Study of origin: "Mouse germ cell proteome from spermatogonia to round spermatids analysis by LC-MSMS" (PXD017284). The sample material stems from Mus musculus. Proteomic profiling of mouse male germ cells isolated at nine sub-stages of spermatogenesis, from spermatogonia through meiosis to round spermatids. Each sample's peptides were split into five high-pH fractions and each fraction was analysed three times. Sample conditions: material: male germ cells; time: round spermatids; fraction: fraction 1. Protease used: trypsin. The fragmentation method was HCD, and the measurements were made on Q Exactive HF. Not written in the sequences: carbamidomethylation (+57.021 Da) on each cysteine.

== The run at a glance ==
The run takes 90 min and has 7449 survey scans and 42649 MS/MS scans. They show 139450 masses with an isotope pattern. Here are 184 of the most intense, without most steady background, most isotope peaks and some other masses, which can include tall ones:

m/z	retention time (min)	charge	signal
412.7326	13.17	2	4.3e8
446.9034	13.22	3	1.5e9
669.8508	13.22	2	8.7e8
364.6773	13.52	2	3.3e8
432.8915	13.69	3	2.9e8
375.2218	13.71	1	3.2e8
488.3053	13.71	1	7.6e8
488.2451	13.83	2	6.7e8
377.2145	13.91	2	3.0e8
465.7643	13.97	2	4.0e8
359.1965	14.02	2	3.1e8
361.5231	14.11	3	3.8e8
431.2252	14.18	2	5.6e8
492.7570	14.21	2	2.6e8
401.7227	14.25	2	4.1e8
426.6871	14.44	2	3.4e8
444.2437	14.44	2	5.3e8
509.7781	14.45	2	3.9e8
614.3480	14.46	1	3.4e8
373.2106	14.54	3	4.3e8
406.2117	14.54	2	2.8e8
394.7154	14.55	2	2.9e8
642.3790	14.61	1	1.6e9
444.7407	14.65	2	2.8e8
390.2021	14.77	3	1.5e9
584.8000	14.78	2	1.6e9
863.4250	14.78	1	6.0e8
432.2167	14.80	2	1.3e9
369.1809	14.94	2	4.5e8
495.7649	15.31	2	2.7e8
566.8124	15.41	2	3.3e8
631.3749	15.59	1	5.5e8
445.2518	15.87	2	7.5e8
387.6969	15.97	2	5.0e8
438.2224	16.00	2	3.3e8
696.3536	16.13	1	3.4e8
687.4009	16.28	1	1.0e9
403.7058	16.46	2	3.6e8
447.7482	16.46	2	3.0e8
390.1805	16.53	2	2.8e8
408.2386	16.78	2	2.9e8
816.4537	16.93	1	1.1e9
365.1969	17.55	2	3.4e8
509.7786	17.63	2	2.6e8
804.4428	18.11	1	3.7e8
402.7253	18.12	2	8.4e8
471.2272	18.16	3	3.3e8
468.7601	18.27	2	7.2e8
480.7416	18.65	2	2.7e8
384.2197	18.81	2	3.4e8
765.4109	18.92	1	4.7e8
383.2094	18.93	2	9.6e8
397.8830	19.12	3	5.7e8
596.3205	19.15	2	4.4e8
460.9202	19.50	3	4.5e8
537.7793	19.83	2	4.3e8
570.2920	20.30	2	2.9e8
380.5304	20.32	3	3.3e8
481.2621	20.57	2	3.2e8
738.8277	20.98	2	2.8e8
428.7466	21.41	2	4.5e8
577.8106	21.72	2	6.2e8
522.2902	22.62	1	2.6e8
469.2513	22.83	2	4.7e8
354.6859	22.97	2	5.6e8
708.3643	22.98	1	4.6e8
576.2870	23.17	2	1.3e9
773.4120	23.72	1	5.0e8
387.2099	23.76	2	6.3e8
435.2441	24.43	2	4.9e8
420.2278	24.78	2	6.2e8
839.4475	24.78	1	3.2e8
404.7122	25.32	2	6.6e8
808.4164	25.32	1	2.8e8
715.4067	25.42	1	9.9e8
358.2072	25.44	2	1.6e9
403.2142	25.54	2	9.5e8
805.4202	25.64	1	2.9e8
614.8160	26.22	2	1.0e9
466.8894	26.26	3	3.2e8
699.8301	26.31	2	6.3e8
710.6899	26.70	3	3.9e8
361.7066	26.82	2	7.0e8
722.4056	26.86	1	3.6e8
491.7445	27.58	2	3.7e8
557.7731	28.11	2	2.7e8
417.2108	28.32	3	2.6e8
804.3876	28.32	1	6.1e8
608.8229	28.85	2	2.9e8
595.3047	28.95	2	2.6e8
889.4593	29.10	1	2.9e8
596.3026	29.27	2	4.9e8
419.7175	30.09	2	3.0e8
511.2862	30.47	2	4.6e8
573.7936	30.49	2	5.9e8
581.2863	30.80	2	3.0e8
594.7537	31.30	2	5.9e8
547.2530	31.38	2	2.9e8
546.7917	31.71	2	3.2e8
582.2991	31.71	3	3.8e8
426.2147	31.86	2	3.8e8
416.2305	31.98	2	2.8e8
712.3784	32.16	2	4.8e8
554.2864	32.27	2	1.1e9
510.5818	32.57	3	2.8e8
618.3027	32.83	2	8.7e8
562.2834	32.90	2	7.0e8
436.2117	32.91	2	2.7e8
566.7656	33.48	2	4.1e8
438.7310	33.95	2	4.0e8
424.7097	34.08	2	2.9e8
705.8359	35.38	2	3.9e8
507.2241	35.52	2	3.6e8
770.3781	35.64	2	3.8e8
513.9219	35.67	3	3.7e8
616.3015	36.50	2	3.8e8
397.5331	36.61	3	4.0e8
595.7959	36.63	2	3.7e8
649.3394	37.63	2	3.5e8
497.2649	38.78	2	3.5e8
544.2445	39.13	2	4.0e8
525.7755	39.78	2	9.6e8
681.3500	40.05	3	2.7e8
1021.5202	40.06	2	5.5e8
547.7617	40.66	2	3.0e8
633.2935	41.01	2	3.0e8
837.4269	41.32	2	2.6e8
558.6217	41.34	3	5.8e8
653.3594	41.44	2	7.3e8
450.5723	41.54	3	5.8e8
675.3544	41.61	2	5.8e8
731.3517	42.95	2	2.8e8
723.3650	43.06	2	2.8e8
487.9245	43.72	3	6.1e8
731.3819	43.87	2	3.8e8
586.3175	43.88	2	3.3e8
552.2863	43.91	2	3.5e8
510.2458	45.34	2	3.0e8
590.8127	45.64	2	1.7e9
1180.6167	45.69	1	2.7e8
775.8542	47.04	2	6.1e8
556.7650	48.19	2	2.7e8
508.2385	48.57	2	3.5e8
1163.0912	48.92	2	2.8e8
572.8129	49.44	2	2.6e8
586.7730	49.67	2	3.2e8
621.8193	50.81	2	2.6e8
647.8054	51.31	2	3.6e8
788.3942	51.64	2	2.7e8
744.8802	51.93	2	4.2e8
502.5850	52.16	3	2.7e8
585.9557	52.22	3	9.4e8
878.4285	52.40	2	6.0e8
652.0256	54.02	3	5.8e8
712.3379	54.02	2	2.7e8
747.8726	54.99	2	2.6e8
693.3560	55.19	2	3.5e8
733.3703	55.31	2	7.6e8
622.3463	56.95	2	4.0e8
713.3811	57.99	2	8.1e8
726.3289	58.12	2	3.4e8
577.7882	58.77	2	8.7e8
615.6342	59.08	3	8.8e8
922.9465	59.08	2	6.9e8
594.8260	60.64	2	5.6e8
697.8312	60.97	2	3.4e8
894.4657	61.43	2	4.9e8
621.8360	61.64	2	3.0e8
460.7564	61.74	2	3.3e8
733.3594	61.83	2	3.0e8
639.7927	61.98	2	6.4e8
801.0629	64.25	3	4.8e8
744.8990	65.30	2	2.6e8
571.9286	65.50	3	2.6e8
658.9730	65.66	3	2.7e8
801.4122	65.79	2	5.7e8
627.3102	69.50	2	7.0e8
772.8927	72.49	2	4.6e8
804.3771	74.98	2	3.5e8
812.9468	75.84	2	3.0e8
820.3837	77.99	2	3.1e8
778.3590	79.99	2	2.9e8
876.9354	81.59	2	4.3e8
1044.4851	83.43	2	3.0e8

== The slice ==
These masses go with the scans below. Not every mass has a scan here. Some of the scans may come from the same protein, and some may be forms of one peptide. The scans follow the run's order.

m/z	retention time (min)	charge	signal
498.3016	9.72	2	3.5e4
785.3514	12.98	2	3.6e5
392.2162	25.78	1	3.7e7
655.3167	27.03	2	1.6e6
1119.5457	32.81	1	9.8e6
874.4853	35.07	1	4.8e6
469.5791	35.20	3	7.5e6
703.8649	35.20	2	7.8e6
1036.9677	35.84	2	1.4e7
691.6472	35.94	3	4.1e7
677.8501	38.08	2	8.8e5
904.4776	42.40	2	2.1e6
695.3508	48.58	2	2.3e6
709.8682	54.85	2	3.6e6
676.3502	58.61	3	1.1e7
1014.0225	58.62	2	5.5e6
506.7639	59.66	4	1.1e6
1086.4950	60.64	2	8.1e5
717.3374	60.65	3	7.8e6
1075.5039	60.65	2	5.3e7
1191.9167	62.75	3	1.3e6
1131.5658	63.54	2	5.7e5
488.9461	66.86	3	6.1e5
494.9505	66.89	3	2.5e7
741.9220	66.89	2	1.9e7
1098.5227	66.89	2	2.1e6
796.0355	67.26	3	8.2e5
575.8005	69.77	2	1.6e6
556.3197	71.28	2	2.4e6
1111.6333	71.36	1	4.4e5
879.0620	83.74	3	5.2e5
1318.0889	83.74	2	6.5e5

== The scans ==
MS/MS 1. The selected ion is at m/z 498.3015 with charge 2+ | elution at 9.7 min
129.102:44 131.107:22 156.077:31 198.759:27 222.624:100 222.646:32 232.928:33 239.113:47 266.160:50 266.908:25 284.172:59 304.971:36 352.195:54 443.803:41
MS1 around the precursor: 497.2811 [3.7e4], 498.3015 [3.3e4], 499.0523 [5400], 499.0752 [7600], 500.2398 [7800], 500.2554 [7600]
Fragment assignments: 284.172 is y2 +HK, 129.102 is y1-H2O, 266.160 is y2-H2O
Peptide call: KGLNSLVHK
Match confidence: possible
Source protein: Sterile alpha motif domain-containing protein 9-like (Samd9l, Q69Z37), if the peptide is right

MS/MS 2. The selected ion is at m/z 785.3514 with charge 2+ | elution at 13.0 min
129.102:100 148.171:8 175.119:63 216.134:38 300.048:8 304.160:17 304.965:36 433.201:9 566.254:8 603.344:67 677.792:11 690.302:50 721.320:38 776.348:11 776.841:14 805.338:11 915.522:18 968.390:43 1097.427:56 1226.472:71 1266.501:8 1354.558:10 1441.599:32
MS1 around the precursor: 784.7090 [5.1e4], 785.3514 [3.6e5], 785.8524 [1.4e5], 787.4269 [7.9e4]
Fragment assignments: 175.119 is y1 +R, 304.160 is y2 +E, 433.201 is y3 +E, 690.302 is y5 +QE, 805.338 is y6 +D, 968.390 is y7 +Y, 1097.427 is y8 +E, 1226.472 is y9 +E, 1354.558 is y10 +K, 677.792 is y10^2, 1441.599 is y11 +S, 721.320 is y11^2, 216.134 is b2 +KS, 776.348 is parent-H2O^2, 776.841 is parent-NH3^2
Peptide call: KSKEEYDQEEER
Match confidence: confident
Source protein: Cilia- and flagella-associated protein 36 (Cfap36, Q8C6E0)

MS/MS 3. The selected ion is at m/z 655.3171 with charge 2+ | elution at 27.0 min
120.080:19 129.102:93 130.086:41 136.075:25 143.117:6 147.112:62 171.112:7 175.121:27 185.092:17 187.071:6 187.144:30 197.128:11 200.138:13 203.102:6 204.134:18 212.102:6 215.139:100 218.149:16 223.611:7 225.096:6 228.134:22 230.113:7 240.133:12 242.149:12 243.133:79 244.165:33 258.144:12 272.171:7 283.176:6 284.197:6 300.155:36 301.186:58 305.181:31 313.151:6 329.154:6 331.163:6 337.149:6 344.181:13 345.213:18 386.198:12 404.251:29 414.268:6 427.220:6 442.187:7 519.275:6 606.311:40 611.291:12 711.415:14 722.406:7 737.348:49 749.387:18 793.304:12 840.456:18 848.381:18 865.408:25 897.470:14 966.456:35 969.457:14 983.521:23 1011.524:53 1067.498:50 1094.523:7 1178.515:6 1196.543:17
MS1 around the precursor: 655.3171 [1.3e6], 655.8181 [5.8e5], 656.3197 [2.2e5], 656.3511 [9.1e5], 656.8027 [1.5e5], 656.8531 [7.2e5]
Fragment assignments: 147.112 is y1 +K, 218.149 is y2 +A, 305.181 is y3 +S, 404.251 is y4 +V, 519.275 is y5 +D, 606.311 is y6 +S, 737.348 is y7 +M, 865.408 is y8 +Q, 966.456 is y9 +T, 1067.498 is y10 +T, 1196.543 is y11 +E, 243.133 is b2 +IE, 344.181 is b3 +T, 129.102 is y1-H2O, 130.086 is y1-NH3, 200.138 is y2-H2O, 848.381 is y8-NH3, 427.220 is b4-H2O, 215.139 is a2, 185.092 is internal-TT-H2O, 203.102 is internal-TT, 212.102 is internal-TQ-H2O, 230.113 is internal-TQ, 240.133 is internal-VSA-H2O, 258.144 is internal-VSA, 313.151 is internal-TTQ-H2O, 331.163 is internal-TTQ
Peptide call: IETTQMSDVSAK
Match confidence: confident
Source protein: SPATA31 subfamily H member 1 (Spata31h1, A0A1W2P6U8)

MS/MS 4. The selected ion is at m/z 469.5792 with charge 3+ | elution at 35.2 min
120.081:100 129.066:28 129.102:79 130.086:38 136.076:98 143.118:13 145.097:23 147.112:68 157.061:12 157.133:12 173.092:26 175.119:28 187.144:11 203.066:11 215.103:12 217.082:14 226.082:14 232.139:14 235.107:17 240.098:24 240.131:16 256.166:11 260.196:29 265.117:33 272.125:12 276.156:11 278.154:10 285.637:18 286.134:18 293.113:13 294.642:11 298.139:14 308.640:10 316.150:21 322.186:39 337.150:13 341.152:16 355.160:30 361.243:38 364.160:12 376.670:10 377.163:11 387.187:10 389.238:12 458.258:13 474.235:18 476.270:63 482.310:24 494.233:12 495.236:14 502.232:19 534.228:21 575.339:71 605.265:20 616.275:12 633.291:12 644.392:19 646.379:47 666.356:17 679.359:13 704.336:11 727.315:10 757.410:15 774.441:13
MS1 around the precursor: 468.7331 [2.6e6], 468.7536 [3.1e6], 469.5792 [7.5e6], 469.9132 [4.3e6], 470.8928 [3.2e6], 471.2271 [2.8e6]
Fragment assignments: 147.112 is y1 +K, 260.196 is y2 +L, 361.243 is y3 +T, 476.270 is y4 +D, 575.339 is y5 +V, 646.379 is y6 +A, 774.441 is y7 +Q, 633.291 is b5, 129.102 is y1-H2O, 130.086 is y1-NH3, 458.258 is y4-H2O, 757.410 is y7-NH3, 240.131 is b2-NH3, 120.081 is b2-H2O^2, 355.160 is b3-NH3, 502.232 is b4-NH3, 616.275 is b5-NH3, 308.640 is b5-NH3^2, 298.139 is internal-VDT-H2O, 316.150 is internal-VDT, 387.187 is internal-AVDT
Peptide call: QKDFNQAVDTLK
Match confidence: confident
Source protein: Intraflagellar transport protein 88 homolog (Ift88, Q61371)

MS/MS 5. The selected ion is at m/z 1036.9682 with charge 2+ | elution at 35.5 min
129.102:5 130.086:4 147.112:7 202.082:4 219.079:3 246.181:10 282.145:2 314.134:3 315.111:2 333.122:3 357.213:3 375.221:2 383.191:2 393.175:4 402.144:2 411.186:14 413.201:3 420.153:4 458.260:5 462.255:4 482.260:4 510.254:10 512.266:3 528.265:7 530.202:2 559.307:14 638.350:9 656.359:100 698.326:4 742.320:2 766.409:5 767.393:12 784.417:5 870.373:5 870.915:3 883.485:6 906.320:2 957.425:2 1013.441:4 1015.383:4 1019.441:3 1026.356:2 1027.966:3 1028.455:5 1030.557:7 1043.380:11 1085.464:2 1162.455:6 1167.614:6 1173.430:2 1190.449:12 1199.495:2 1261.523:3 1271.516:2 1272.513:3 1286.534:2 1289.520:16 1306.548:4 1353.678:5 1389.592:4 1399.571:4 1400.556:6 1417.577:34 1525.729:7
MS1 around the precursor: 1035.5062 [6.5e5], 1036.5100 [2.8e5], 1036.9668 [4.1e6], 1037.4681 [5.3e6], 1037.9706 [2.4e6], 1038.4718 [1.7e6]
Fragment assignments: 147.112 is y1 +K, 246.181 is y2 +V, 375.221 is y3 +E, 462.255 is y4 +S, 559.307 is y5 +P, 656.359 is y6 +P, 784.417 is y7 +Q, 883.485 is y8 +V, 1030.557 is y9 +F, 1167.614 is y10 +H, 1353.678 is y12 +GE, 1525.729 is y14 +GD, 870.915 is y16^2 +SQ, 219.079 is b2 +MS, 333.122 is b3 +N, 420.153 is b4 +S, 906.320 is b9, 1043.380 is b10 +H, 1190.449 is b11 +F, 1289.520 is b12 +V, 1417.577 is b13 +Q, 129.102 is y1-H2O, 130.086 is y1-NH3, 357.213 is y3-H2O, 638.350 is y6-H2O, 766.409 is y7-H2O, 767.393 is y7-NH3, 315.111 is b3-H2O, 402.144 is b4-H2O, 530.202 is b5-H2O, 1026.356 is b10-NH3, 1173.430 is b11-NH3, 1271.516 is b12-H2O, 1399.571 is b13-H2O, 1400.556 is b13-NH3, 1015.383 is a10, 1162.455 is a11, 1261.523 is a12, 1027.966 is parent-H2O^2, 1028.455 is parent-NH3^2, 202.082 is internal-SN, 282.145 is internal-PPS, 314.134 is internal-PSE, 411.186 is internal-PPSE, 413.201 is internal-PSEV, 510.254 is internal-PPSEV, 1272.513 is b12-H2O+i
Peptide call: MSNSQGDGEHFVQPPSEVK
Match confidence: confident
Source protein: Cilia- and flagella-associated protein 36 (Cfap36, Q8C6E0)

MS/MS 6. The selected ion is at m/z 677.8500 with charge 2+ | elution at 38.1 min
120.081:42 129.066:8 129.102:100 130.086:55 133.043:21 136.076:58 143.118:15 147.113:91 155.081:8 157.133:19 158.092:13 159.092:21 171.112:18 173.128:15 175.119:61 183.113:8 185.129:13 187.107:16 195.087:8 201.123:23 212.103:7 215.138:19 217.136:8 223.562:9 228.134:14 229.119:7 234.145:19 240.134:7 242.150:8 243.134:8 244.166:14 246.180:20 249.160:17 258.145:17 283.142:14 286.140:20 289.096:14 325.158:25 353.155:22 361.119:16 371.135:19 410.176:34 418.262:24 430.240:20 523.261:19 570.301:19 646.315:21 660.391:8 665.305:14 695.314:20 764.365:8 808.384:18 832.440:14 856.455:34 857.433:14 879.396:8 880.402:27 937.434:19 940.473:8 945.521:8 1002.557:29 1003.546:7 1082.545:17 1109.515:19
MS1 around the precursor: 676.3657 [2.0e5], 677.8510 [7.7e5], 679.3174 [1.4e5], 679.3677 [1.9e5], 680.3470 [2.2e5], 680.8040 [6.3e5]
Fragment assignments: 147.113 is y1 +K, 246.180 is y2 +V, 418.262 is y4 +TA, 660.391 is y6 +IE, 832.440 is y8 +GD, 945.521 is y9 +I, 570.301 is y11^2 +HG, 353.155 is b4, 410.176 is b5 +G, 523.261 is b6 +I, 695.314 is b8 +GD, 808.384 is b9 +I, 937.434 is b10 +E, 1109.515 is b12 +TA, 129.102 is y1-H2O, 130.086 is y1-NH3, 325.158 is a4, 228.134 is internal-GIG, 286.140 is internal-IGD
Peptide call: SGAHGIGDIETAVK
Match confidence: confident
Source protein: CAP-Gly domain-containing linker protein 4 (Clip4, Q8CI96)

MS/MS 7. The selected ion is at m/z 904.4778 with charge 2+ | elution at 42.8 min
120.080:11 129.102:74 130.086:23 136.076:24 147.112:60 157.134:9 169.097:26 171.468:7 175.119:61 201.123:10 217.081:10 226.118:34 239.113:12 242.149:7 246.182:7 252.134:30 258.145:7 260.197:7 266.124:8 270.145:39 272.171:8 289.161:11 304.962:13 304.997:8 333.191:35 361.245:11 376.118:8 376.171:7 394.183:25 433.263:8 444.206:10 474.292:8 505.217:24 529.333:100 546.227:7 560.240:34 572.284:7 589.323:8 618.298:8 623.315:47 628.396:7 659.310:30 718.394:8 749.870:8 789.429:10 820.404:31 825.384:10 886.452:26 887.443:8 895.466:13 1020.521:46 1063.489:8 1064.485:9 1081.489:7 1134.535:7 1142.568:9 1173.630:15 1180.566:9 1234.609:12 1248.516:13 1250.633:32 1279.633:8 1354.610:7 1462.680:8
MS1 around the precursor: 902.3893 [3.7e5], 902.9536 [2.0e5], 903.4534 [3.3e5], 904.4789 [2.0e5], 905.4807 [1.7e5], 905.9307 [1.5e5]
Fragment assignments: 147.112 is y1 +K, 260.197 is y2 +L, 361.245 is y3 +T, 529.333 is y5 +PA, 628.396 is y6 +V, 1173.630 is y11, 394.183 is b3 +QQH, 1081.489 is b9, 1180.566 is b10 +V, 1279.633 is b11 +V, 129.102 is y1-H2O, 130.086 is y1-NH3, 239.113 is b2-H2O, 376.171 is b3-H2O, 505.217 is b4-NH3, 618.298 is b5-NH3, 1063.489 is b9-H2O, 895.466 is parent-H2O^2, 252.134 is internal-PAT-H2O, 270.145 is internal-PAT, 1064.485 is b9-H2O+i
Peptide call: QQHQLTESEVVPATLK
Match confidence: confident
Source protein: SPATA31 subfamily H member 1 (Spata31h1, A0A1W2P6U8)

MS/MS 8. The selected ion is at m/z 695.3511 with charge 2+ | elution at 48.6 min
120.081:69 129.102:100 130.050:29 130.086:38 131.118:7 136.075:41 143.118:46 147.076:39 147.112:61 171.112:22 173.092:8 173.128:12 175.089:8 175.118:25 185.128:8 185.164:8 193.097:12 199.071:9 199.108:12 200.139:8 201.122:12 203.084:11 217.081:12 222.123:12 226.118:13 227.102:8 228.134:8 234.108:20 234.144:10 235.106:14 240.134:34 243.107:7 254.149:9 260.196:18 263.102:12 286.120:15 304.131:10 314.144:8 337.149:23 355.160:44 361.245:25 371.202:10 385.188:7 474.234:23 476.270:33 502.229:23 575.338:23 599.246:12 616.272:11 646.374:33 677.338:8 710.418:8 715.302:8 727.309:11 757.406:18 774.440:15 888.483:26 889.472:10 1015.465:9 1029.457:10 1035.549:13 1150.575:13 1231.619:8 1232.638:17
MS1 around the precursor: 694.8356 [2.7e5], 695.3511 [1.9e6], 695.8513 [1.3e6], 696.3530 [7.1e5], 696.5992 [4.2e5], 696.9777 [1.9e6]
Relative to scan 4, the neutral mass is about 17.03 Da lighter. Shared peaks include scan 4's y1, y2, y3, y4, y5, y6 and y7. Moved by the same mass: scan 4's b5 to 616.272.
Fragment assignments: 147.112 is y1 +K, 260.196 is y2 +L, 361.245 is y3 +T, 476.270 is y4 +D, 575.338 is y5 +V, 646.374 is y6 +A, 774.440 is y7 +Q, 888.483 is y8 +N, 1035.549 is y9 +F, 1150.575 is y10 +D, 240.134 is b2 +(pyro)-QK, 355.160 is b3 +D, 502.229 is b4 +F, 616.272 is b5 +N, 1029.457 is b9, 129.102 is y1-H2O, 130.086 is y1-NH3, 757.406 is y7-NH3, 222.123 is b2-H2O, 337.149 is b3-H2O, 599.246 is b5-NH3, 727.309 is b6-NH3, 474.234 is a4, 143.118 is internal-AV-CO, 171.112 is internal-AV, 199.071 is internal-DT-H2O, 217.081 is internal-DT, 235.106 is internal-DF-CO, 243.107 is internal-NQ, 263.102 is internal-DF, 314.144 is internal-NQA, 120.081 is F immonium
Peptide call: (pyro)-QKDFNQAVDTLK
Match confidence: confident
Source protein: Intraflagellar transport protein 88 homolog (Ift88, Q61371)

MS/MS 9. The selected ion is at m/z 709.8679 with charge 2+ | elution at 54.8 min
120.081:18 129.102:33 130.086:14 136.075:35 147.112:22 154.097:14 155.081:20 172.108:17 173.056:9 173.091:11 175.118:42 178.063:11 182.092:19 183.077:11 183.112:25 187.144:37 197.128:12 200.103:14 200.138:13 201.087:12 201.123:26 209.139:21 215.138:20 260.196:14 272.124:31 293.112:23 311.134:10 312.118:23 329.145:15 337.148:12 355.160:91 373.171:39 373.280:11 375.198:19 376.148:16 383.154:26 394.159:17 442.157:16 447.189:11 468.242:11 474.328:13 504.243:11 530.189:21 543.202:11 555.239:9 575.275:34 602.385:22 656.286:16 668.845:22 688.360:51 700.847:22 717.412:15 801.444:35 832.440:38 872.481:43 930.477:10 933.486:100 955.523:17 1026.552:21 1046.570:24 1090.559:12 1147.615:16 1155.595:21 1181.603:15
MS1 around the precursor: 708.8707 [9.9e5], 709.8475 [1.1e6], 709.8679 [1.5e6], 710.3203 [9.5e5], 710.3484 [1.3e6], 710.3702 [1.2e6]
Fragment assignments: 147.112 is y1 +K, 260.196 is y2 +L, 373.280 is y3 +I, 474.328 is y4 +T, 602.385 is y6 +GA, 717.412 is y7 +D, 832.440 is y8 +N(deam), 933.486 is y9 +T, 1046.570 is y10 +I, 1147.615 is y11 +T, 173.056 is b2 +GD, 272.124 is b3 +V, 373.171 is b4 +T, 129.102 is y1-H2O, 130.086 is y1-NH3, 355.160 is b4-H2O, 468.242 is b5-H2O
Peptide call: GDVTITN(deam)DGATILK
Match confidence: confident
Source protein: T-complex protein 1 subunit delta (Cct4, P80315) (or a close relative)

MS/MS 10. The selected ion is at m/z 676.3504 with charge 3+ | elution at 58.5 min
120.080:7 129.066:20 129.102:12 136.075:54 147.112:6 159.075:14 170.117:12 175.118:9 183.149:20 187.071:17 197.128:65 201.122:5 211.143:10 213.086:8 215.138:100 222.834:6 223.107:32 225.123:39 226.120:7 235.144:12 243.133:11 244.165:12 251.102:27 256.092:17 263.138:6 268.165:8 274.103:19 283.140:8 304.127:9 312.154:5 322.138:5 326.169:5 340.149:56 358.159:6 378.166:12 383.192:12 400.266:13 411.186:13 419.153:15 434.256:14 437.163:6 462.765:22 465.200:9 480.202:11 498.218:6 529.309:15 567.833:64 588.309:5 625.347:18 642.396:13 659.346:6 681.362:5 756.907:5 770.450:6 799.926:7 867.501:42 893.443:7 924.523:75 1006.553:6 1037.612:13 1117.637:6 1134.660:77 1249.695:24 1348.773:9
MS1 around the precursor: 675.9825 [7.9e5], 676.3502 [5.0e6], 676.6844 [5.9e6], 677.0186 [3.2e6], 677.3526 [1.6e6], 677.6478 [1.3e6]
Fragment assignments: 147.112 is y1 +K, 244.165 is y2 +P, 400.266 is y3 +R, 529.309 is y4 +E, 642.396 is y5 +I, 770.450 is y6 +Q, 867.501 is y7 +P, 434.256 is y7^2, 924.523 is y8 +G, 462.765 is y8^2, 1037.612 is y9 +L, 1134.660 is y10 +P, 567.833 is y10^2, 1249.695 is y11 +D, 625.347 is y11^2, 799.926 is y14^2 +SYV, 243.133 is b2 +EI, 358.159 is b3 +D, 129.102 is y1-H2O, 1117.637 is y10-NH3, 225.123 is b2-H2O, 340.149 is b3-H2O, 411.186 is b4-H2O, 498.218 is b5-H2O, 215.138 is a2, 159.075 is internal-AS, 183.149 is internal-PL-CO, 187.071 is internal-DA, 211.143 is internal-PL, 213.086 is internal-DP, 223.107 is internal-SY-CO, 226.120 is internal-PQ, 235.144 is internal-YV-CO, 251.102 is internal-SY, 256.092 is internal-DAS-H2O, 263.138 is internal-YV, 268.165 is internal-PLG, 274.103 is internal-DAS, 283.140 is internal-GPQ, 304.127 is internal-ASY-H2O, 312.154 is internal-VDP, 322.138 is internal-ASY, 326.169 is internal-DPL, 378.166 is internal-YVD, 383.192 is internal-DPLG, 437.163 is internal-DASY, 465.200 is internal-SYVD, 136.075 is Y immonium
Peptide call: EIDASYVDPLGPQIERPK
Match confidence: confident
Source protein: Intraflagellar transport protein 88 homolog (Ift88, Q61371)

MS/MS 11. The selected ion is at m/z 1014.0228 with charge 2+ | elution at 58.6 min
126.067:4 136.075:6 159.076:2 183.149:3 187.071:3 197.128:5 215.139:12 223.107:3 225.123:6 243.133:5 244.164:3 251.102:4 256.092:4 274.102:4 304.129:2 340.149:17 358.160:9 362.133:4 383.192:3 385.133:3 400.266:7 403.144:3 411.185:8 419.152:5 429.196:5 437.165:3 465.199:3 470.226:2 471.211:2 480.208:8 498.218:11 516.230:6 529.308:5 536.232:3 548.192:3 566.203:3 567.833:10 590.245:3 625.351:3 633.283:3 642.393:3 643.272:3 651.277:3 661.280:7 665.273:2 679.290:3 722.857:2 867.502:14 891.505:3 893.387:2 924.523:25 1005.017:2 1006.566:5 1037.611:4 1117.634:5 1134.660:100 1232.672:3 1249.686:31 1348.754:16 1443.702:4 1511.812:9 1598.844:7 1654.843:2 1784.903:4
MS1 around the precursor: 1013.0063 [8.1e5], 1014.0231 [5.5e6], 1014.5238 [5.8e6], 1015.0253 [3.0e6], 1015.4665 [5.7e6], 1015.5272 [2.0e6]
Same neutral mass as scan 10, in a different charge state and at about the same time. The peaks in common include that scan's y5, y7, y8, y9, y10, y10^2, y11 and y11^2.
Fragment assignments: 244.164 is y2 +PK, 400.266 is y3 +R, 529.308 is y4 +E, 642.393 is y5 +I, 867.502 is y7 +PQ, 924.523 is y8 +G, 1037.611 is y9 +L, 1134.660 is y10 +P, 567.833 is y10^2, 1249.686 is y11 +D, 625.351 is y11^2, 1348.754 is y12 +V, 1511.812 is y13 +Y, 1598.844 is y14 +S, 1784.903 is y16 +DA, 243.133 is b2 +EI, 358.160 is b3 +D, 429.196 is b4 +A, 516.230 is b5 +S, 679.290 is b6 +Y, 893.387 is b8 +VD, 1117.634 is y10-NH3, 225.123 is b2-H2O, 340.149 is b3-H2O, 411.185 is b4-H2O, 498.218 is b5-H2O, 661.280 is b6-H2O, 215.139 is a2, 1005.017 is parent-H2O^2, 159.076 is internal-AS, 187.071 is internal-DA, 223.107 is internal-SY-CO, 251.102 is internal-SY, 256.092 is internal-DAS-H2O, 274.102 is internal-DAS, 383.192 is internal-DPLG, 437.165 is internal-DASY, 465.199 is internal-SYVD, 136.075 is Y immonium
Peptide call: EIDASYVDPLGPQIERPK
Match confidence: confident
Source protein: Intraflagellar transport protein 88 homolog (Ift88, Q61371)

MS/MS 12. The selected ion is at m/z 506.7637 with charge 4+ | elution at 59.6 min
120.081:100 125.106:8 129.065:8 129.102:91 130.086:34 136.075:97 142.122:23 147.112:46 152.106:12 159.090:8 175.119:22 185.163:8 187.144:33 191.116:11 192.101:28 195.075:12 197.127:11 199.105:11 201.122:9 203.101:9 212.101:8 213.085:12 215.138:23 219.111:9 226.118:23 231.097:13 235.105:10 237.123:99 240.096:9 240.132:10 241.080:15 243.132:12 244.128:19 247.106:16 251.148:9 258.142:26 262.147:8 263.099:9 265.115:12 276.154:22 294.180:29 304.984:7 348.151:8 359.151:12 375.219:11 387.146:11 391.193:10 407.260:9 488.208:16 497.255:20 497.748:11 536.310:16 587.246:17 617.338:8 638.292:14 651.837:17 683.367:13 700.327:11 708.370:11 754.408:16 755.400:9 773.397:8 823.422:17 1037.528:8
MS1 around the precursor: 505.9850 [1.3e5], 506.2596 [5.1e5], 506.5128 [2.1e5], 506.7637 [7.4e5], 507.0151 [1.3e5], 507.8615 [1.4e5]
Fragment assignments: 147.112 is y1 +K, 276.154 is y2 +E, 375.219 is y3 +V, 651.837 is y10^2, 823.422 is y13^2 +TEI, 215.138 is b2 +LT, 129.102 is y1-H2O, 130.086 is y1-NH3, 258.142 is y2-H2O, 197.127 is b2-H2O, 187.144 is a2, 136.075 is Y immonium
Peptide call: LTYTEIHQEYKELVEK as its M+1 isotope
Match confidence: probable
Source protein: Cilia- and flagella-associated protein 36 (Cfap36, Q8C6E0)

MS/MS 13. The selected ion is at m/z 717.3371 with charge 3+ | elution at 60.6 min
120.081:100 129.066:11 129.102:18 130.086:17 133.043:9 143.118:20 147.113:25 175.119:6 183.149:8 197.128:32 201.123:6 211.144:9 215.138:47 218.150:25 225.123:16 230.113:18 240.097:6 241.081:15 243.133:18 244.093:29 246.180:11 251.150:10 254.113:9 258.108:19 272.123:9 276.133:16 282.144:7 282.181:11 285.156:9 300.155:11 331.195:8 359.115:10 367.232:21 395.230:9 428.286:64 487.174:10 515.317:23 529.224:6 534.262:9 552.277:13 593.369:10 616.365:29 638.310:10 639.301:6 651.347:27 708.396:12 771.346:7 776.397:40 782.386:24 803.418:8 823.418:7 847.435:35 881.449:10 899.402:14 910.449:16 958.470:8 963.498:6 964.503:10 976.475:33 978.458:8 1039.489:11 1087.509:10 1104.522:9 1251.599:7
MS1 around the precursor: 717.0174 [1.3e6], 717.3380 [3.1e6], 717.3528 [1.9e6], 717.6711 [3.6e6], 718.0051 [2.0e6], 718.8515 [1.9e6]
Fragment assignments: 147.113 is y1 +K, 218.150 is y2 +A, 428.286 is y4 +PL, 515.317 is y5 +S, 616.365 is y6 +T, 776.397 is y7 +C, 847.435 is y8 +A, 976.475 is y9 +E, 1251.599 is y11 +FQ, 243.133 is b2 +EI, 300.155 is b3 +G, 771.346 is b7, 899.402 is b8 +Q, 129.102 is y1-H2O, 130.086 is y1-NH3, 201.123 is y2-NH3, 958.470 is y9-H2O, 1087.509 is y10-NH3, 225.123 is b2-H2O, 282.144 is b3-H2O, 395.230 is b4-H2O, 638.310 is b6-H2O, 639.301 is b6-NH3, 215.138 is a2, 183.149 is internal-PL-CO, 211.144 is internal-PL, 230.113 is internal-QE-CO, 240.097 is internal-QE-H2O, 244.093 is internal-NE, 258.108 is internal-QE, 276.133 is internal-QF, 282.181 is internal-PLA, 285.156 is internal-GIN, 487.174 is internal-NEDQ, 120.081 is F immonium, 133.043 is C(cam) immonium
Peptide call: EIGINEDQFQEACTSPLAK
Match confidence: confident
Source protein: Cilia- and flagella-associated protein 36 (Cfap36, Q8C6E0)

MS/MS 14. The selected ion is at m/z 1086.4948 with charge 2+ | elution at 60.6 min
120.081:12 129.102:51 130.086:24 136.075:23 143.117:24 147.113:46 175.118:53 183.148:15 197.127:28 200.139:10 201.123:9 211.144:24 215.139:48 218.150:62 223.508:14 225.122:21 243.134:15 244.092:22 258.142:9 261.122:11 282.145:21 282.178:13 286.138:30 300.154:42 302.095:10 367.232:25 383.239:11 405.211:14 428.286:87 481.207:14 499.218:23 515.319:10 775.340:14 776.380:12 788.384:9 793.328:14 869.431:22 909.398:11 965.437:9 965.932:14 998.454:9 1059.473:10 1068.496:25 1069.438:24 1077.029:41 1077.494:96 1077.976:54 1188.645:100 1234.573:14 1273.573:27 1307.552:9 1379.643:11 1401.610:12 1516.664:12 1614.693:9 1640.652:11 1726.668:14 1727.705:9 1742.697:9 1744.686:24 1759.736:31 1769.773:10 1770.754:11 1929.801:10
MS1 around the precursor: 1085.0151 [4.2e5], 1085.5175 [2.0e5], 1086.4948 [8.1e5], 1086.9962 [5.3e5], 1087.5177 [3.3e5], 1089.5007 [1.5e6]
Relative to scan 13, the neutral mass is about 21.99 Da heavier. Shared peaks include scan 13's b2, b3, y1, y2, y4 and y5. Moved by the same mass: scan 13's y9 to 998.454, y11 to 1273.573.
Fragment assignments: 147.113 is y1 +K, 218.150 is y2 +A, 428.286 is y4 +PL, 515.319 is y5 +S, 998.454 is y9, 1273.573 is y11 +FQ, 1516.664 is y13 +DQ, 1759.736 is y15 +NE, 965.437 is y17^2 +GI, 243.134 is b2 +EI, 300.154 is b3 +G, 1744.686 is b15, 129.102 is y1-H2O, 130.086 is y1-NH3, 200.139 is y2-H2O, 201.123 is y2-NH3, 1742.697 is y15-NH3, 225.122 is b2-H2O, 282.145 is b3-H2O, 1307.552 is b11-H2O, 1640.652 is b14-NH3, 1726.668 is b15-H2O, 1727.705 is b15-NH3, 215.139 is a2, 1077.494 is parent-H2O^2, 1077.976 is parent-NH3^2, 183.148 is internal-PL-CO, 211.144 is internal-PL, 244.092 is internal-NE, 282.178 is internal-PLA, 286.138 is internal-TSP, 120.081 is F immonium, 965.932 is y17^2+i
Peptide call: EIGINEDQFQEACTSPLAK with a sodium ion in place of a proton (+21.982 Da); the site is not settled
Match confidence: probable
Source protein: Cilia- and flagella-associated protein 36 (Cfap36, Q8C6E0)

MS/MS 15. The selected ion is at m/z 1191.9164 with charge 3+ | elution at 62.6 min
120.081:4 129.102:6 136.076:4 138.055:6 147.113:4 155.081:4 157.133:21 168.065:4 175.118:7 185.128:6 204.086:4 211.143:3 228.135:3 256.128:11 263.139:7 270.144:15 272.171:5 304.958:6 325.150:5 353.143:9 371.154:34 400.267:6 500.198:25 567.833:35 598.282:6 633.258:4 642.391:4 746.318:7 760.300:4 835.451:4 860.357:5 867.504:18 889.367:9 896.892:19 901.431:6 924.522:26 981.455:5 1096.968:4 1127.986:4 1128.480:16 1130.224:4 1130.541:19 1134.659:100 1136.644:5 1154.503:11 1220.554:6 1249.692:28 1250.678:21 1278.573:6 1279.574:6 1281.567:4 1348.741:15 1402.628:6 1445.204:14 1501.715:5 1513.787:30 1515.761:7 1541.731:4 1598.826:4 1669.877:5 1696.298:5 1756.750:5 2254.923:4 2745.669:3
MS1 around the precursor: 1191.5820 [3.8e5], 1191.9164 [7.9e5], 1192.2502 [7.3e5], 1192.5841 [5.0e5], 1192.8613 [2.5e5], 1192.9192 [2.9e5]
Fragment assignments: 147.113 is y1 +K, 400.267 is y3 +RP, 642.391 is y5 +IE, 867.504 is y7 +PQ, 924.522 is y8 +G, 1134.659 is y10 +PL, 567.833 is y10^2, 1249.692 is y11 +D, 1348.741 is y12 +V, 1598.826 is y14 +SY, 1669.877 is y15 +A, 835.451 is y15^2, 1445.204 is y26^2, 185.128 is b2 +AL, 129.102 is y1-H2O, 157.133 is a2, 155.081 is internal-PG, 211.143 is internal-LP, 256.128 is internal-PGT, 263.139 is internal-YV, 371.154 is internal-PGTD, 500.198 is internal-PGTDE, 136.076 is Y immonium
Peptide call: ALPGTDEPYESSGNKEIDASYVDPLGPQIERPK as its M+1 isotope
Match confidence: probable
Source protein: Intraflagellar transport protein 88 homolog (Ift88, Q61371)

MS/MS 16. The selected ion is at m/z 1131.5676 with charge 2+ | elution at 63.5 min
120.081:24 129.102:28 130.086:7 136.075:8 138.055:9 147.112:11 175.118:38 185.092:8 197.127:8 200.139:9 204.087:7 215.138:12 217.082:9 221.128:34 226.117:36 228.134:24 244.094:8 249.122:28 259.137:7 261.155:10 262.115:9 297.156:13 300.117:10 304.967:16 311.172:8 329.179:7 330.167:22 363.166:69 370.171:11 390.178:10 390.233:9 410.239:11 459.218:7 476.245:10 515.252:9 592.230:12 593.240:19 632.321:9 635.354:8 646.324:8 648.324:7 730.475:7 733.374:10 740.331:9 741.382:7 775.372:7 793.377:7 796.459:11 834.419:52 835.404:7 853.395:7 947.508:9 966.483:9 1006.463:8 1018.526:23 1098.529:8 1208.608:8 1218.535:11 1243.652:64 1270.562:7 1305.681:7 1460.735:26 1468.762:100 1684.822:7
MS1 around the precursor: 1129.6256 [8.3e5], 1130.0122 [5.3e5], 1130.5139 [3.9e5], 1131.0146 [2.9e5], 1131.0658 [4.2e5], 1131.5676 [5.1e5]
Fragment assignments: 147.112 is y1 +K, 261.155 is y2 +N, 632.321 is y5 +EEL, 733.374 is y6 +T, 834.419 is y7 +T, 947.508 is y8 +I, 1018.526 is y9 +A, 1243.652 is y11 +PQ, 1468.762 is y13 +PQ, 1684.822 is y15 +SE, 249.122 is b2 +TF, 363.166 is b3 +N, 476.245 is b4 +L, 793.377 is b7 +TSE, 129.102 is y1-H2O, 130.086 is y1-NH3, 459.218 is b4-NH3, 646.324 is b6-H2O, 775.372 is b7-H2O, 221.128 is a2, 197.127 is internal-LT-H2O, 200.139 is internal-NL-CO, 215.138 is internal-LT, 217.082 is internal-SE, 226.117 is internal-PQ, 228.134 is internal-NL, 297.156 is internal-PQA, 311.172 is internal-NLT-H2O, 329.179 is internal-NLT, 410.239 is internal-PQAI, 635.354 is internal-PQPQAI, 120.081 is F immonium
Peptide call: TFNLTSEPQPQAITTEELNK as its M+1 isotope
Match confidence: confident
Source protein: SPATA31 subfamily H member 1 (Spata31h1, A0A1W2P6U8)

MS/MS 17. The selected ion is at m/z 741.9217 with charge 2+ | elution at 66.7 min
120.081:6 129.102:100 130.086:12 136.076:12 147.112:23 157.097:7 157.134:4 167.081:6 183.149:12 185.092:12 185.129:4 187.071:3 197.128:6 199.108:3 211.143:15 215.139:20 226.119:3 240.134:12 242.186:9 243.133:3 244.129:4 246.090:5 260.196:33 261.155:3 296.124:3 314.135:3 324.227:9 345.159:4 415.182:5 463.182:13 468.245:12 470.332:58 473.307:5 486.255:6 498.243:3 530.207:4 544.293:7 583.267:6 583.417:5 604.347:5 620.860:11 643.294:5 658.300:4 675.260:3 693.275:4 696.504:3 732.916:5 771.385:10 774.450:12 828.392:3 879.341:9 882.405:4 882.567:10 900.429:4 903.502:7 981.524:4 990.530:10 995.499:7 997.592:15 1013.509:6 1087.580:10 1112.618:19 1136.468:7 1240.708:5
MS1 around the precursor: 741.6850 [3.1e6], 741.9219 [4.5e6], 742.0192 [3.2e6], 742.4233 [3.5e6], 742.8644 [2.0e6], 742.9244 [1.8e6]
Fragment assignments: 147.112 is y1 +K, 260.196 is y2 +L, 470.332 is y4 +PI, 583.417 is y5 +L, 696.504 is y6 +L, 882.567 is y8 +GE, 997.592 is y9 +N(deam), 1112.618 is y10 +D, 1240.708 is y11 +K, 620.860 is y11^2, 243.133 is b2 +EL, 486.255 is b4 +KD, 658.300 is b6 +N(deam)G, 900.429 is b8 +EL, 1013.509 is b9 +L, 129.102 is y1-H2O, 130.086 is y1-NH3, 242.186 is y2-H2O, 468.245 is b4-H2O, 583.267 is b5-H2O, 995.499 is b9-H2O, 215.139 is a2, 732.916 is parent-H2O^2, 183.149 is internal-LP-CO, 187.071 is internal-GE, 211.143 is internal-LP, 244.129 is internal-KD, 324.227 is internal-LLP, 415.182 is internal-N(deam)GEL
Peptide call: ELKDN(deam)GELLPILK
Match confidence: confident
Source protein: Glutaredoxin-3 (Glrx3, Q9CQM9)

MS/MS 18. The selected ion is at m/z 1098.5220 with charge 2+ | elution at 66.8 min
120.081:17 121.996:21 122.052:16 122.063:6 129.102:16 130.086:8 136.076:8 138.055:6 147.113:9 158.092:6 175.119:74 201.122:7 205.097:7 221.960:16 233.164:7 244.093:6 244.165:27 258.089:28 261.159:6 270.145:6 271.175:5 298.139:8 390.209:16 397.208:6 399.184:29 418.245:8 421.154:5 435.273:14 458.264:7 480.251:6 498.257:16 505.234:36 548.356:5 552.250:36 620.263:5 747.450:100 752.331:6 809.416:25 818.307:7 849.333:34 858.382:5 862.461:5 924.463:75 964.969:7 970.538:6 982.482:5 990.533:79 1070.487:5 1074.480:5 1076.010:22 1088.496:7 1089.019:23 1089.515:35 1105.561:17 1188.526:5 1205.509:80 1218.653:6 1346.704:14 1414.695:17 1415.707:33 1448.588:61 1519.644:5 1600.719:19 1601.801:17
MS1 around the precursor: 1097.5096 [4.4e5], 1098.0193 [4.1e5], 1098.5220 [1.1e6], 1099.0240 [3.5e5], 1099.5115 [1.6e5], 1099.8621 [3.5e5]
Fragment assignments: 175.119 is y1 +R, 435.273 is y3 +FI, 548.356 is y4 +I, 747.450 is y6 +AQ, 990.533 is y8 +QD, 1105.561 is y9 +D, 1218.653 is y10 +I, 1346.704 is y11 +Q, 809.416 is y13^2 +RD, 924.463 is y15^2 +TE, 849.333 is b7, 1205.509 is b10 +QID, 1448.588 is b12 +QD, 1519.644 is b13 +A, 158.092 is y1-NH3, 271.175 is y2-NH3, 418.245 is y3-NH3, 205.097 is a2, 1089.019 is parent-H2O^2, 1089.515 is parent-NH3^2, 233.164 is internal-IF-CO, 244.093 is internal-DQ, 261.159 is internal-IF, 120.081 is F immonium
Peptide call: MTDTERDQIDQDAQIFIR as its M+1 isotope
Match confidence: confident
Source protein: Syntaxin-18 (Stx18, Q8VDS8)

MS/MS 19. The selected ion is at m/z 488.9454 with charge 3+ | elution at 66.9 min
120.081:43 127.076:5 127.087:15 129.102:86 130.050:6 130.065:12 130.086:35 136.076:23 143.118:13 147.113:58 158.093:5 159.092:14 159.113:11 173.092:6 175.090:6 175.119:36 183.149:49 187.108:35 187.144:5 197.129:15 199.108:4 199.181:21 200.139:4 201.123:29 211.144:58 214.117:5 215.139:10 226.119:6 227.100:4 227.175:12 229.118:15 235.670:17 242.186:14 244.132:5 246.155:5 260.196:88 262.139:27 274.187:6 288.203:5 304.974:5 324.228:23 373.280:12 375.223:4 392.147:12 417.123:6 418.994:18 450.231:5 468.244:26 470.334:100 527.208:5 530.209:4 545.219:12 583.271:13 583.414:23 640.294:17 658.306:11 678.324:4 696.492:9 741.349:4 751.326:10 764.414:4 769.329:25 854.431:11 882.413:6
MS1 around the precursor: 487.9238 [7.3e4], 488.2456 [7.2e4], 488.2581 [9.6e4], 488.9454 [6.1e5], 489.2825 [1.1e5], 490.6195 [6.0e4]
Against scan 17, the neutral mass is about 18.01 Da lighter. Shared peaks include scan 17's y1, y2, y4, y5 and y6. Shifted by that mass: that scan's b6 to 640.294, b8 to 882.413.
Fragment assignments: 147.113 is y1 +K, 260.196 is y2 +L, 373.280 is y3 +I, 187.144 is y3^2, 470.334 is y4 +P, 235.670 is y4^2, 583.414 is y5 +L, 696.492 is y6 +L, 583.271 is b5, 640.294 is b6 +G, 769.329 is b7 +E, 882.413 is b8 +L, 129.102 is y1-H2O, 130.086 is y1-NH3, 242.186 is y2-H2O, 468.244 is b4-H2O, 751.326 is b7-H2O, 215.139 is a2, 324.228 is internal-LLP
Peptide call: ELKDN(-nh3)GELLPILK
Match confidence: likely
Source protein: Glutaredoxin-3 (Glrx3, Q9CQM9), if the peptide is right

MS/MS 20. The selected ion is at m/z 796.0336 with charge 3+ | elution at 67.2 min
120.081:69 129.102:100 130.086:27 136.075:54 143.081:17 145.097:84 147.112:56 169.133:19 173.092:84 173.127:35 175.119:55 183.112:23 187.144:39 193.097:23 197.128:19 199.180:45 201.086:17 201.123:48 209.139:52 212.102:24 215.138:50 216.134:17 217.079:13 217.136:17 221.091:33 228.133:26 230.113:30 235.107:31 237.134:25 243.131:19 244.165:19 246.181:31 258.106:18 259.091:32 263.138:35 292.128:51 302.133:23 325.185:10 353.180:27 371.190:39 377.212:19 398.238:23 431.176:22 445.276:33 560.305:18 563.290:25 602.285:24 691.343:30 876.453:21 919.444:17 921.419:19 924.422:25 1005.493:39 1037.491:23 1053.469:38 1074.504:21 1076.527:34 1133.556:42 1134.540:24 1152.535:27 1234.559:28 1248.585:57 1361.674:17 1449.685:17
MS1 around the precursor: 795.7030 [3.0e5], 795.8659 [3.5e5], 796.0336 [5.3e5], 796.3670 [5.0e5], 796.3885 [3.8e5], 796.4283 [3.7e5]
Fragment assignments: none made
Peptide call: not identified

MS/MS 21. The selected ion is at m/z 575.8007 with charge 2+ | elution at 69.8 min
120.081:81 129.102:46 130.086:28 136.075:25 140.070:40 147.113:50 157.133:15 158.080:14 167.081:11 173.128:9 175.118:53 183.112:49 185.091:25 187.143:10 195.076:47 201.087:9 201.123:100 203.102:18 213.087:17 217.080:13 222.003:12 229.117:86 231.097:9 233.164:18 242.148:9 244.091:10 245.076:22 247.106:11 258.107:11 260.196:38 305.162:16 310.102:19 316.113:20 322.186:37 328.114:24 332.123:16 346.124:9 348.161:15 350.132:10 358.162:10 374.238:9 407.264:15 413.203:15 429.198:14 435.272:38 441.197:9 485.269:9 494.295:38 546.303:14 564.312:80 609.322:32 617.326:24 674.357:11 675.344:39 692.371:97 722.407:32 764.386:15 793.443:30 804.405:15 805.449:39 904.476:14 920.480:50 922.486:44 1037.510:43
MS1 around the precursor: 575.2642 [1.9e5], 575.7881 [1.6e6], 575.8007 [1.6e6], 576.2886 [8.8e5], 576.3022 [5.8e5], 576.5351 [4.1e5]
Fragment assignments: 147.113 is y1 +K, 260.196 is y2 +L, 407.264 is y3 +F, 494.295 is y4 +S, 609.322 is y5 +D, 305.162 is y5^2, 722.407 is y6 +L, 793.443 is y7 +A, 922.486 is y8 +E, 1037.510 is y9 +D, 229.117 is b2 +LD, 358.162 is b3 +E, 429.198 is b4 +A, 129.102 is y1-H2O, 130.086 is y1-NH3, 904.476 is y8-H2O, 201.123 is a2, 316.113 is internal-DEA, 332.123 is internal-DSF-H2O, 350.132 is internal-DSF, 120.081 is F immonium
Peptide call: LDEALDSFLK
Match confidence: confident
Source protein: Intraflagellar transport protein 88 homolog (Ift88, Q61371)

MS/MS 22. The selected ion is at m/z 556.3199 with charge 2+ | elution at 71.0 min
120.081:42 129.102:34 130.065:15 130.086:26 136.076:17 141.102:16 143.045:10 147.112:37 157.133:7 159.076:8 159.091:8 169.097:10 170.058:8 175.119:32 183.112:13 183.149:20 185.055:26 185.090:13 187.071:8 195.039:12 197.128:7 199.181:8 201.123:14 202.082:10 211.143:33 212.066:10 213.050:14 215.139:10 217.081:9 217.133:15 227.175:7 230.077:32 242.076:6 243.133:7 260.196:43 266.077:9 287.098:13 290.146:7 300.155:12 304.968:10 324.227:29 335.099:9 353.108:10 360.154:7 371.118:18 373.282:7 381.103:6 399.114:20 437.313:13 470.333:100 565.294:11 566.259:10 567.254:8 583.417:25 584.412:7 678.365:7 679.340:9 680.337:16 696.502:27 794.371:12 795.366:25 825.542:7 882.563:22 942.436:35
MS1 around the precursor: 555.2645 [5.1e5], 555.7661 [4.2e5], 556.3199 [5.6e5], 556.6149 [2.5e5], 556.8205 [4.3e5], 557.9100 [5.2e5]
Against scan 17, this peptide measures about 371.20 Da lighter. The peaks in common include scan 17's y1, y2, y4, y5, y6 and y8. Moved by the same mass: that scan's b6 to 287.098 (b3 here).
Fragment assignments: 147.112 is y1 +K, 260.196 is y2 +L, 373.282 is y3 +I, 470.333 is y4 +P, 583.417 is y5 +L, 696.502 is y6 +L, 825.542 is y7 +E, 882.563 is y8 +G, 230.077 is b2 +DN, 287.098 is b3 +G, 129.102 is y1-H2O, 130.086 is y1-NH3, 212.066 is b2-H2O, 213.050 is b2-NH3, 399.114 is b4-NH3, 202.082 is a2, 300.155 is internal-GEL, 324.227 is internal-LLP, 437.313 is internal-LLPI
Peptide call: DNGELLPILK
Match confidence: confident
Source protein: Glutaredoxin-3 (Glrx3, Q9CQM9)

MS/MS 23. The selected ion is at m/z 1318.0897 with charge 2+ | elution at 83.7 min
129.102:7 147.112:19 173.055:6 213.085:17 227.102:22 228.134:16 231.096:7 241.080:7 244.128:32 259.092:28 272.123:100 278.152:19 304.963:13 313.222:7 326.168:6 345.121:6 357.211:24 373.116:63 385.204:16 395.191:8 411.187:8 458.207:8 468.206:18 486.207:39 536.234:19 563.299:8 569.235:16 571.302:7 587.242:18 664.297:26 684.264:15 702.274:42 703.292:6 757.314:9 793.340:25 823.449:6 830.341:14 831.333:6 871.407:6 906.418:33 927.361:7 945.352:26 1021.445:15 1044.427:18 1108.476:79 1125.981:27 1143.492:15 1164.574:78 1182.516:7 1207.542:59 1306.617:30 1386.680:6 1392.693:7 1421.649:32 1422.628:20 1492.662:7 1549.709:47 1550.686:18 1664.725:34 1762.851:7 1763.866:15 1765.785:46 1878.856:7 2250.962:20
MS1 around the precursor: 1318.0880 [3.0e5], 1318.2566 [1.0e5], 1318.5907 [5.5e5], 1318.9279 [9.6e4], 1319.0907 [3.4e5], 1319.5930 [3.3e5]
Fragment assignments: 147.112 is y1 +K, 278.152 is y2 +M, 536.234 is y4 +EE, 664.297 is y5 +Q, 793.340 is y6 +E, 906.418 is y7 +L, 1021.445 is y8 +D, 1108.476 is y9 +S, 1207.542 is y10 +V, 1306.617 is y11 +V, 1421.649 is y12 +D, 1492.662 is y13 +A, 1549.709 is y14 +G, 1664.725 is y15 +D, 1765.785 is y16 +T, 1878.856 is y17 +L, 2250.962 is y20 +PDC, 1125.981 is y20^2, 1182.516 is y21^2 +L, 173.055 is b2 +N(deam)G, 272.123 is b3 +V, 385.204 is b4 +L, 757.314 is b7 +PDC, 1143.492 is b11, 129.102 is y1-H2O, 244.128 is a3, 357.211 is a4, 213.085 is internal-PD, 231.096 is internal-EE-CO, 241.080 is internal-EE-H2O, 259.092 is internal-EE, 326.168 is internal-LPD, 373.116 is internal-PDC, 587.242 is internal-PDCLT, 702.274 is internal-PDCLTD
Peptide call: N(deam)GVLPDCLTDGADVVSDLEQEEMK
Match confidence: confident
Source protein: Cilia- and flagella-associated protein 36 (Cfap36, Q8C6E0)

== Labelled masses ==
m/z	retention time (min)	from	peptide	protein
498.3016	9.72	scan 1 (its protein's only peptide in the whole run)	KGLNSLVHK (uncertain)	Samd9l, if the peptide is right (rests on one peptide)
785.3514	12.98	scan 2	KSKEEYDQEEER	Cfap36
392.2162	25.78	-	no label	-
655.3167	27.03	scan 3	IETTQMSDVSAK	Spata31h1
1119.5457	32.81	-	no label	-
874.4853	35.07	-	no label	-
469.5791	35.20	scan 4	QKDFNQAVDTLK	Ift88
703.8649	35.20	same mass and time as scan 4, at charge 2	QKDFNQAVDTLK	Ift88
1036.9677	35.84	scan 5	MSNSQGDGEHFVQPPSEVK	Cfap36
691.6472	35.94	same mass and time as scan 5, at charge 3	MSNSQGDGEHFVQPPSEVK	Cfap36
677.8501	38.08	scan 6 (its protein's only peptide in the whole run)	SGAHGIGDIETAVK	Clip4 (rests on one peptide)
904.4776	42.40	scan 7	QQHQLTESEVVPATLK	Spata31h1
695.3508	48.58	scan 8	(pyro)-QKDFNQAVDTLK	Ift88
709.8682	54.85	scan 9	GDVTITN(deam)DGATILK	Cct4 (or a close relative)
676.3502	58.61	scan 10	EIDASYVDPLGPQIERPK	Ift88
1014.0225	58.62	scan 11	EIDASYVDPLGPQIERPK	Ift88
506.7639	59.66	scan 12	LTYTEIHQEYKELVEK as its M+1 isotope	Cfap36
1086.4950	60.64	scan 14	EIGINEDQFQEACTSPLAK, carrying a sodium ion in place of a proton (+21.982 Da) at an undetermined site	Cfap36
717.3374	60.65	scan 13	EIGINEDQFQEACTSPLAK	Cfap36
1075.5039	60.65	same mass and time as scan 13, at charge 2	EIGINEDQFQEACTSPLAK	Cfap36
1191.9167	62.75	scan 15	ALPGTDEPYESSGNKEIDASYVDPLGPQIERPK as its M+1 isotope	Ift88
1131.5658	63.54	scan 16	TFNLTSEPQPQAITTEELNK as its M+1 isotope	Spata31h1
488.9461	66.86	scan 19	ELKDN(-nh3)GELLPILK (uncertain)	Glrx3, if the peptide is right
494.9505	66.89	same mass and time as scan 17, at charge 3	ELKDN(deam)GELLPILK	Glrx3
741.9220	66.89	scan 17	ELKDN(deam)GELLPILK	Glrx3
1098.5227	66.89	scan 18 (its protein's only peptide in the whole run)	MTDTERDQIDQDAQIFIR as its M+1 isotope	Stx18 (rests on one peptide)
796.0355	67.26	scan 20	no label	-
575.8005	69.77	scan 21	LDEALDSFLK	Ift88
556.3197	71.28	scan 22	DNGELLPILK	Glrx3
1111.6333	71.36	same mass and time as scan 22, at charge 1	DNGELLPILK	Glrx3
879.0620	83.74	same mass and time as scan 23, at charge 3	N(deam)GVLPDCLTDGADVVSDLEQEEMK	Cfap36
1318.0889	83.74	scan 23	N(deam)GVLPDCLTDGADVVSDLEQEEMK	Cfap36

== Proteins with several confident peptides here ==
- Scans 2, 5, 12, 13, 14 and 23: 5 peptides of Cilia- and flagella-associated protein 36 (Cfap36, Q8C6E0). These scans cover residues 48-63, 71-89, 132-155, 163-174 and 198-216 of its 343 residues.
- Scans 3, 7 and 16: 3 peptides of SPATA31 subfamily H member 1 (Spata31h1, A0A1W2P6U8). These scans cover residues 791-806, 1966-1985 and 4470-4481 of its 4986 residues.
- Scans 4, 8, 10, 11, 15 and 21: 4 peptides of Intraflagellar transport protein 88 homolog (Ift88, Q61371). These scans cover residues 428-439, 534-543 and 768-800 of its 824 residues.
- Scans 17 and 22: 2 peptides of Glutaredoxin-3 (Glrx3, Q9CQM9). These scans cover residues 322-334 of its 337 residues. Scan 19 may belong here too.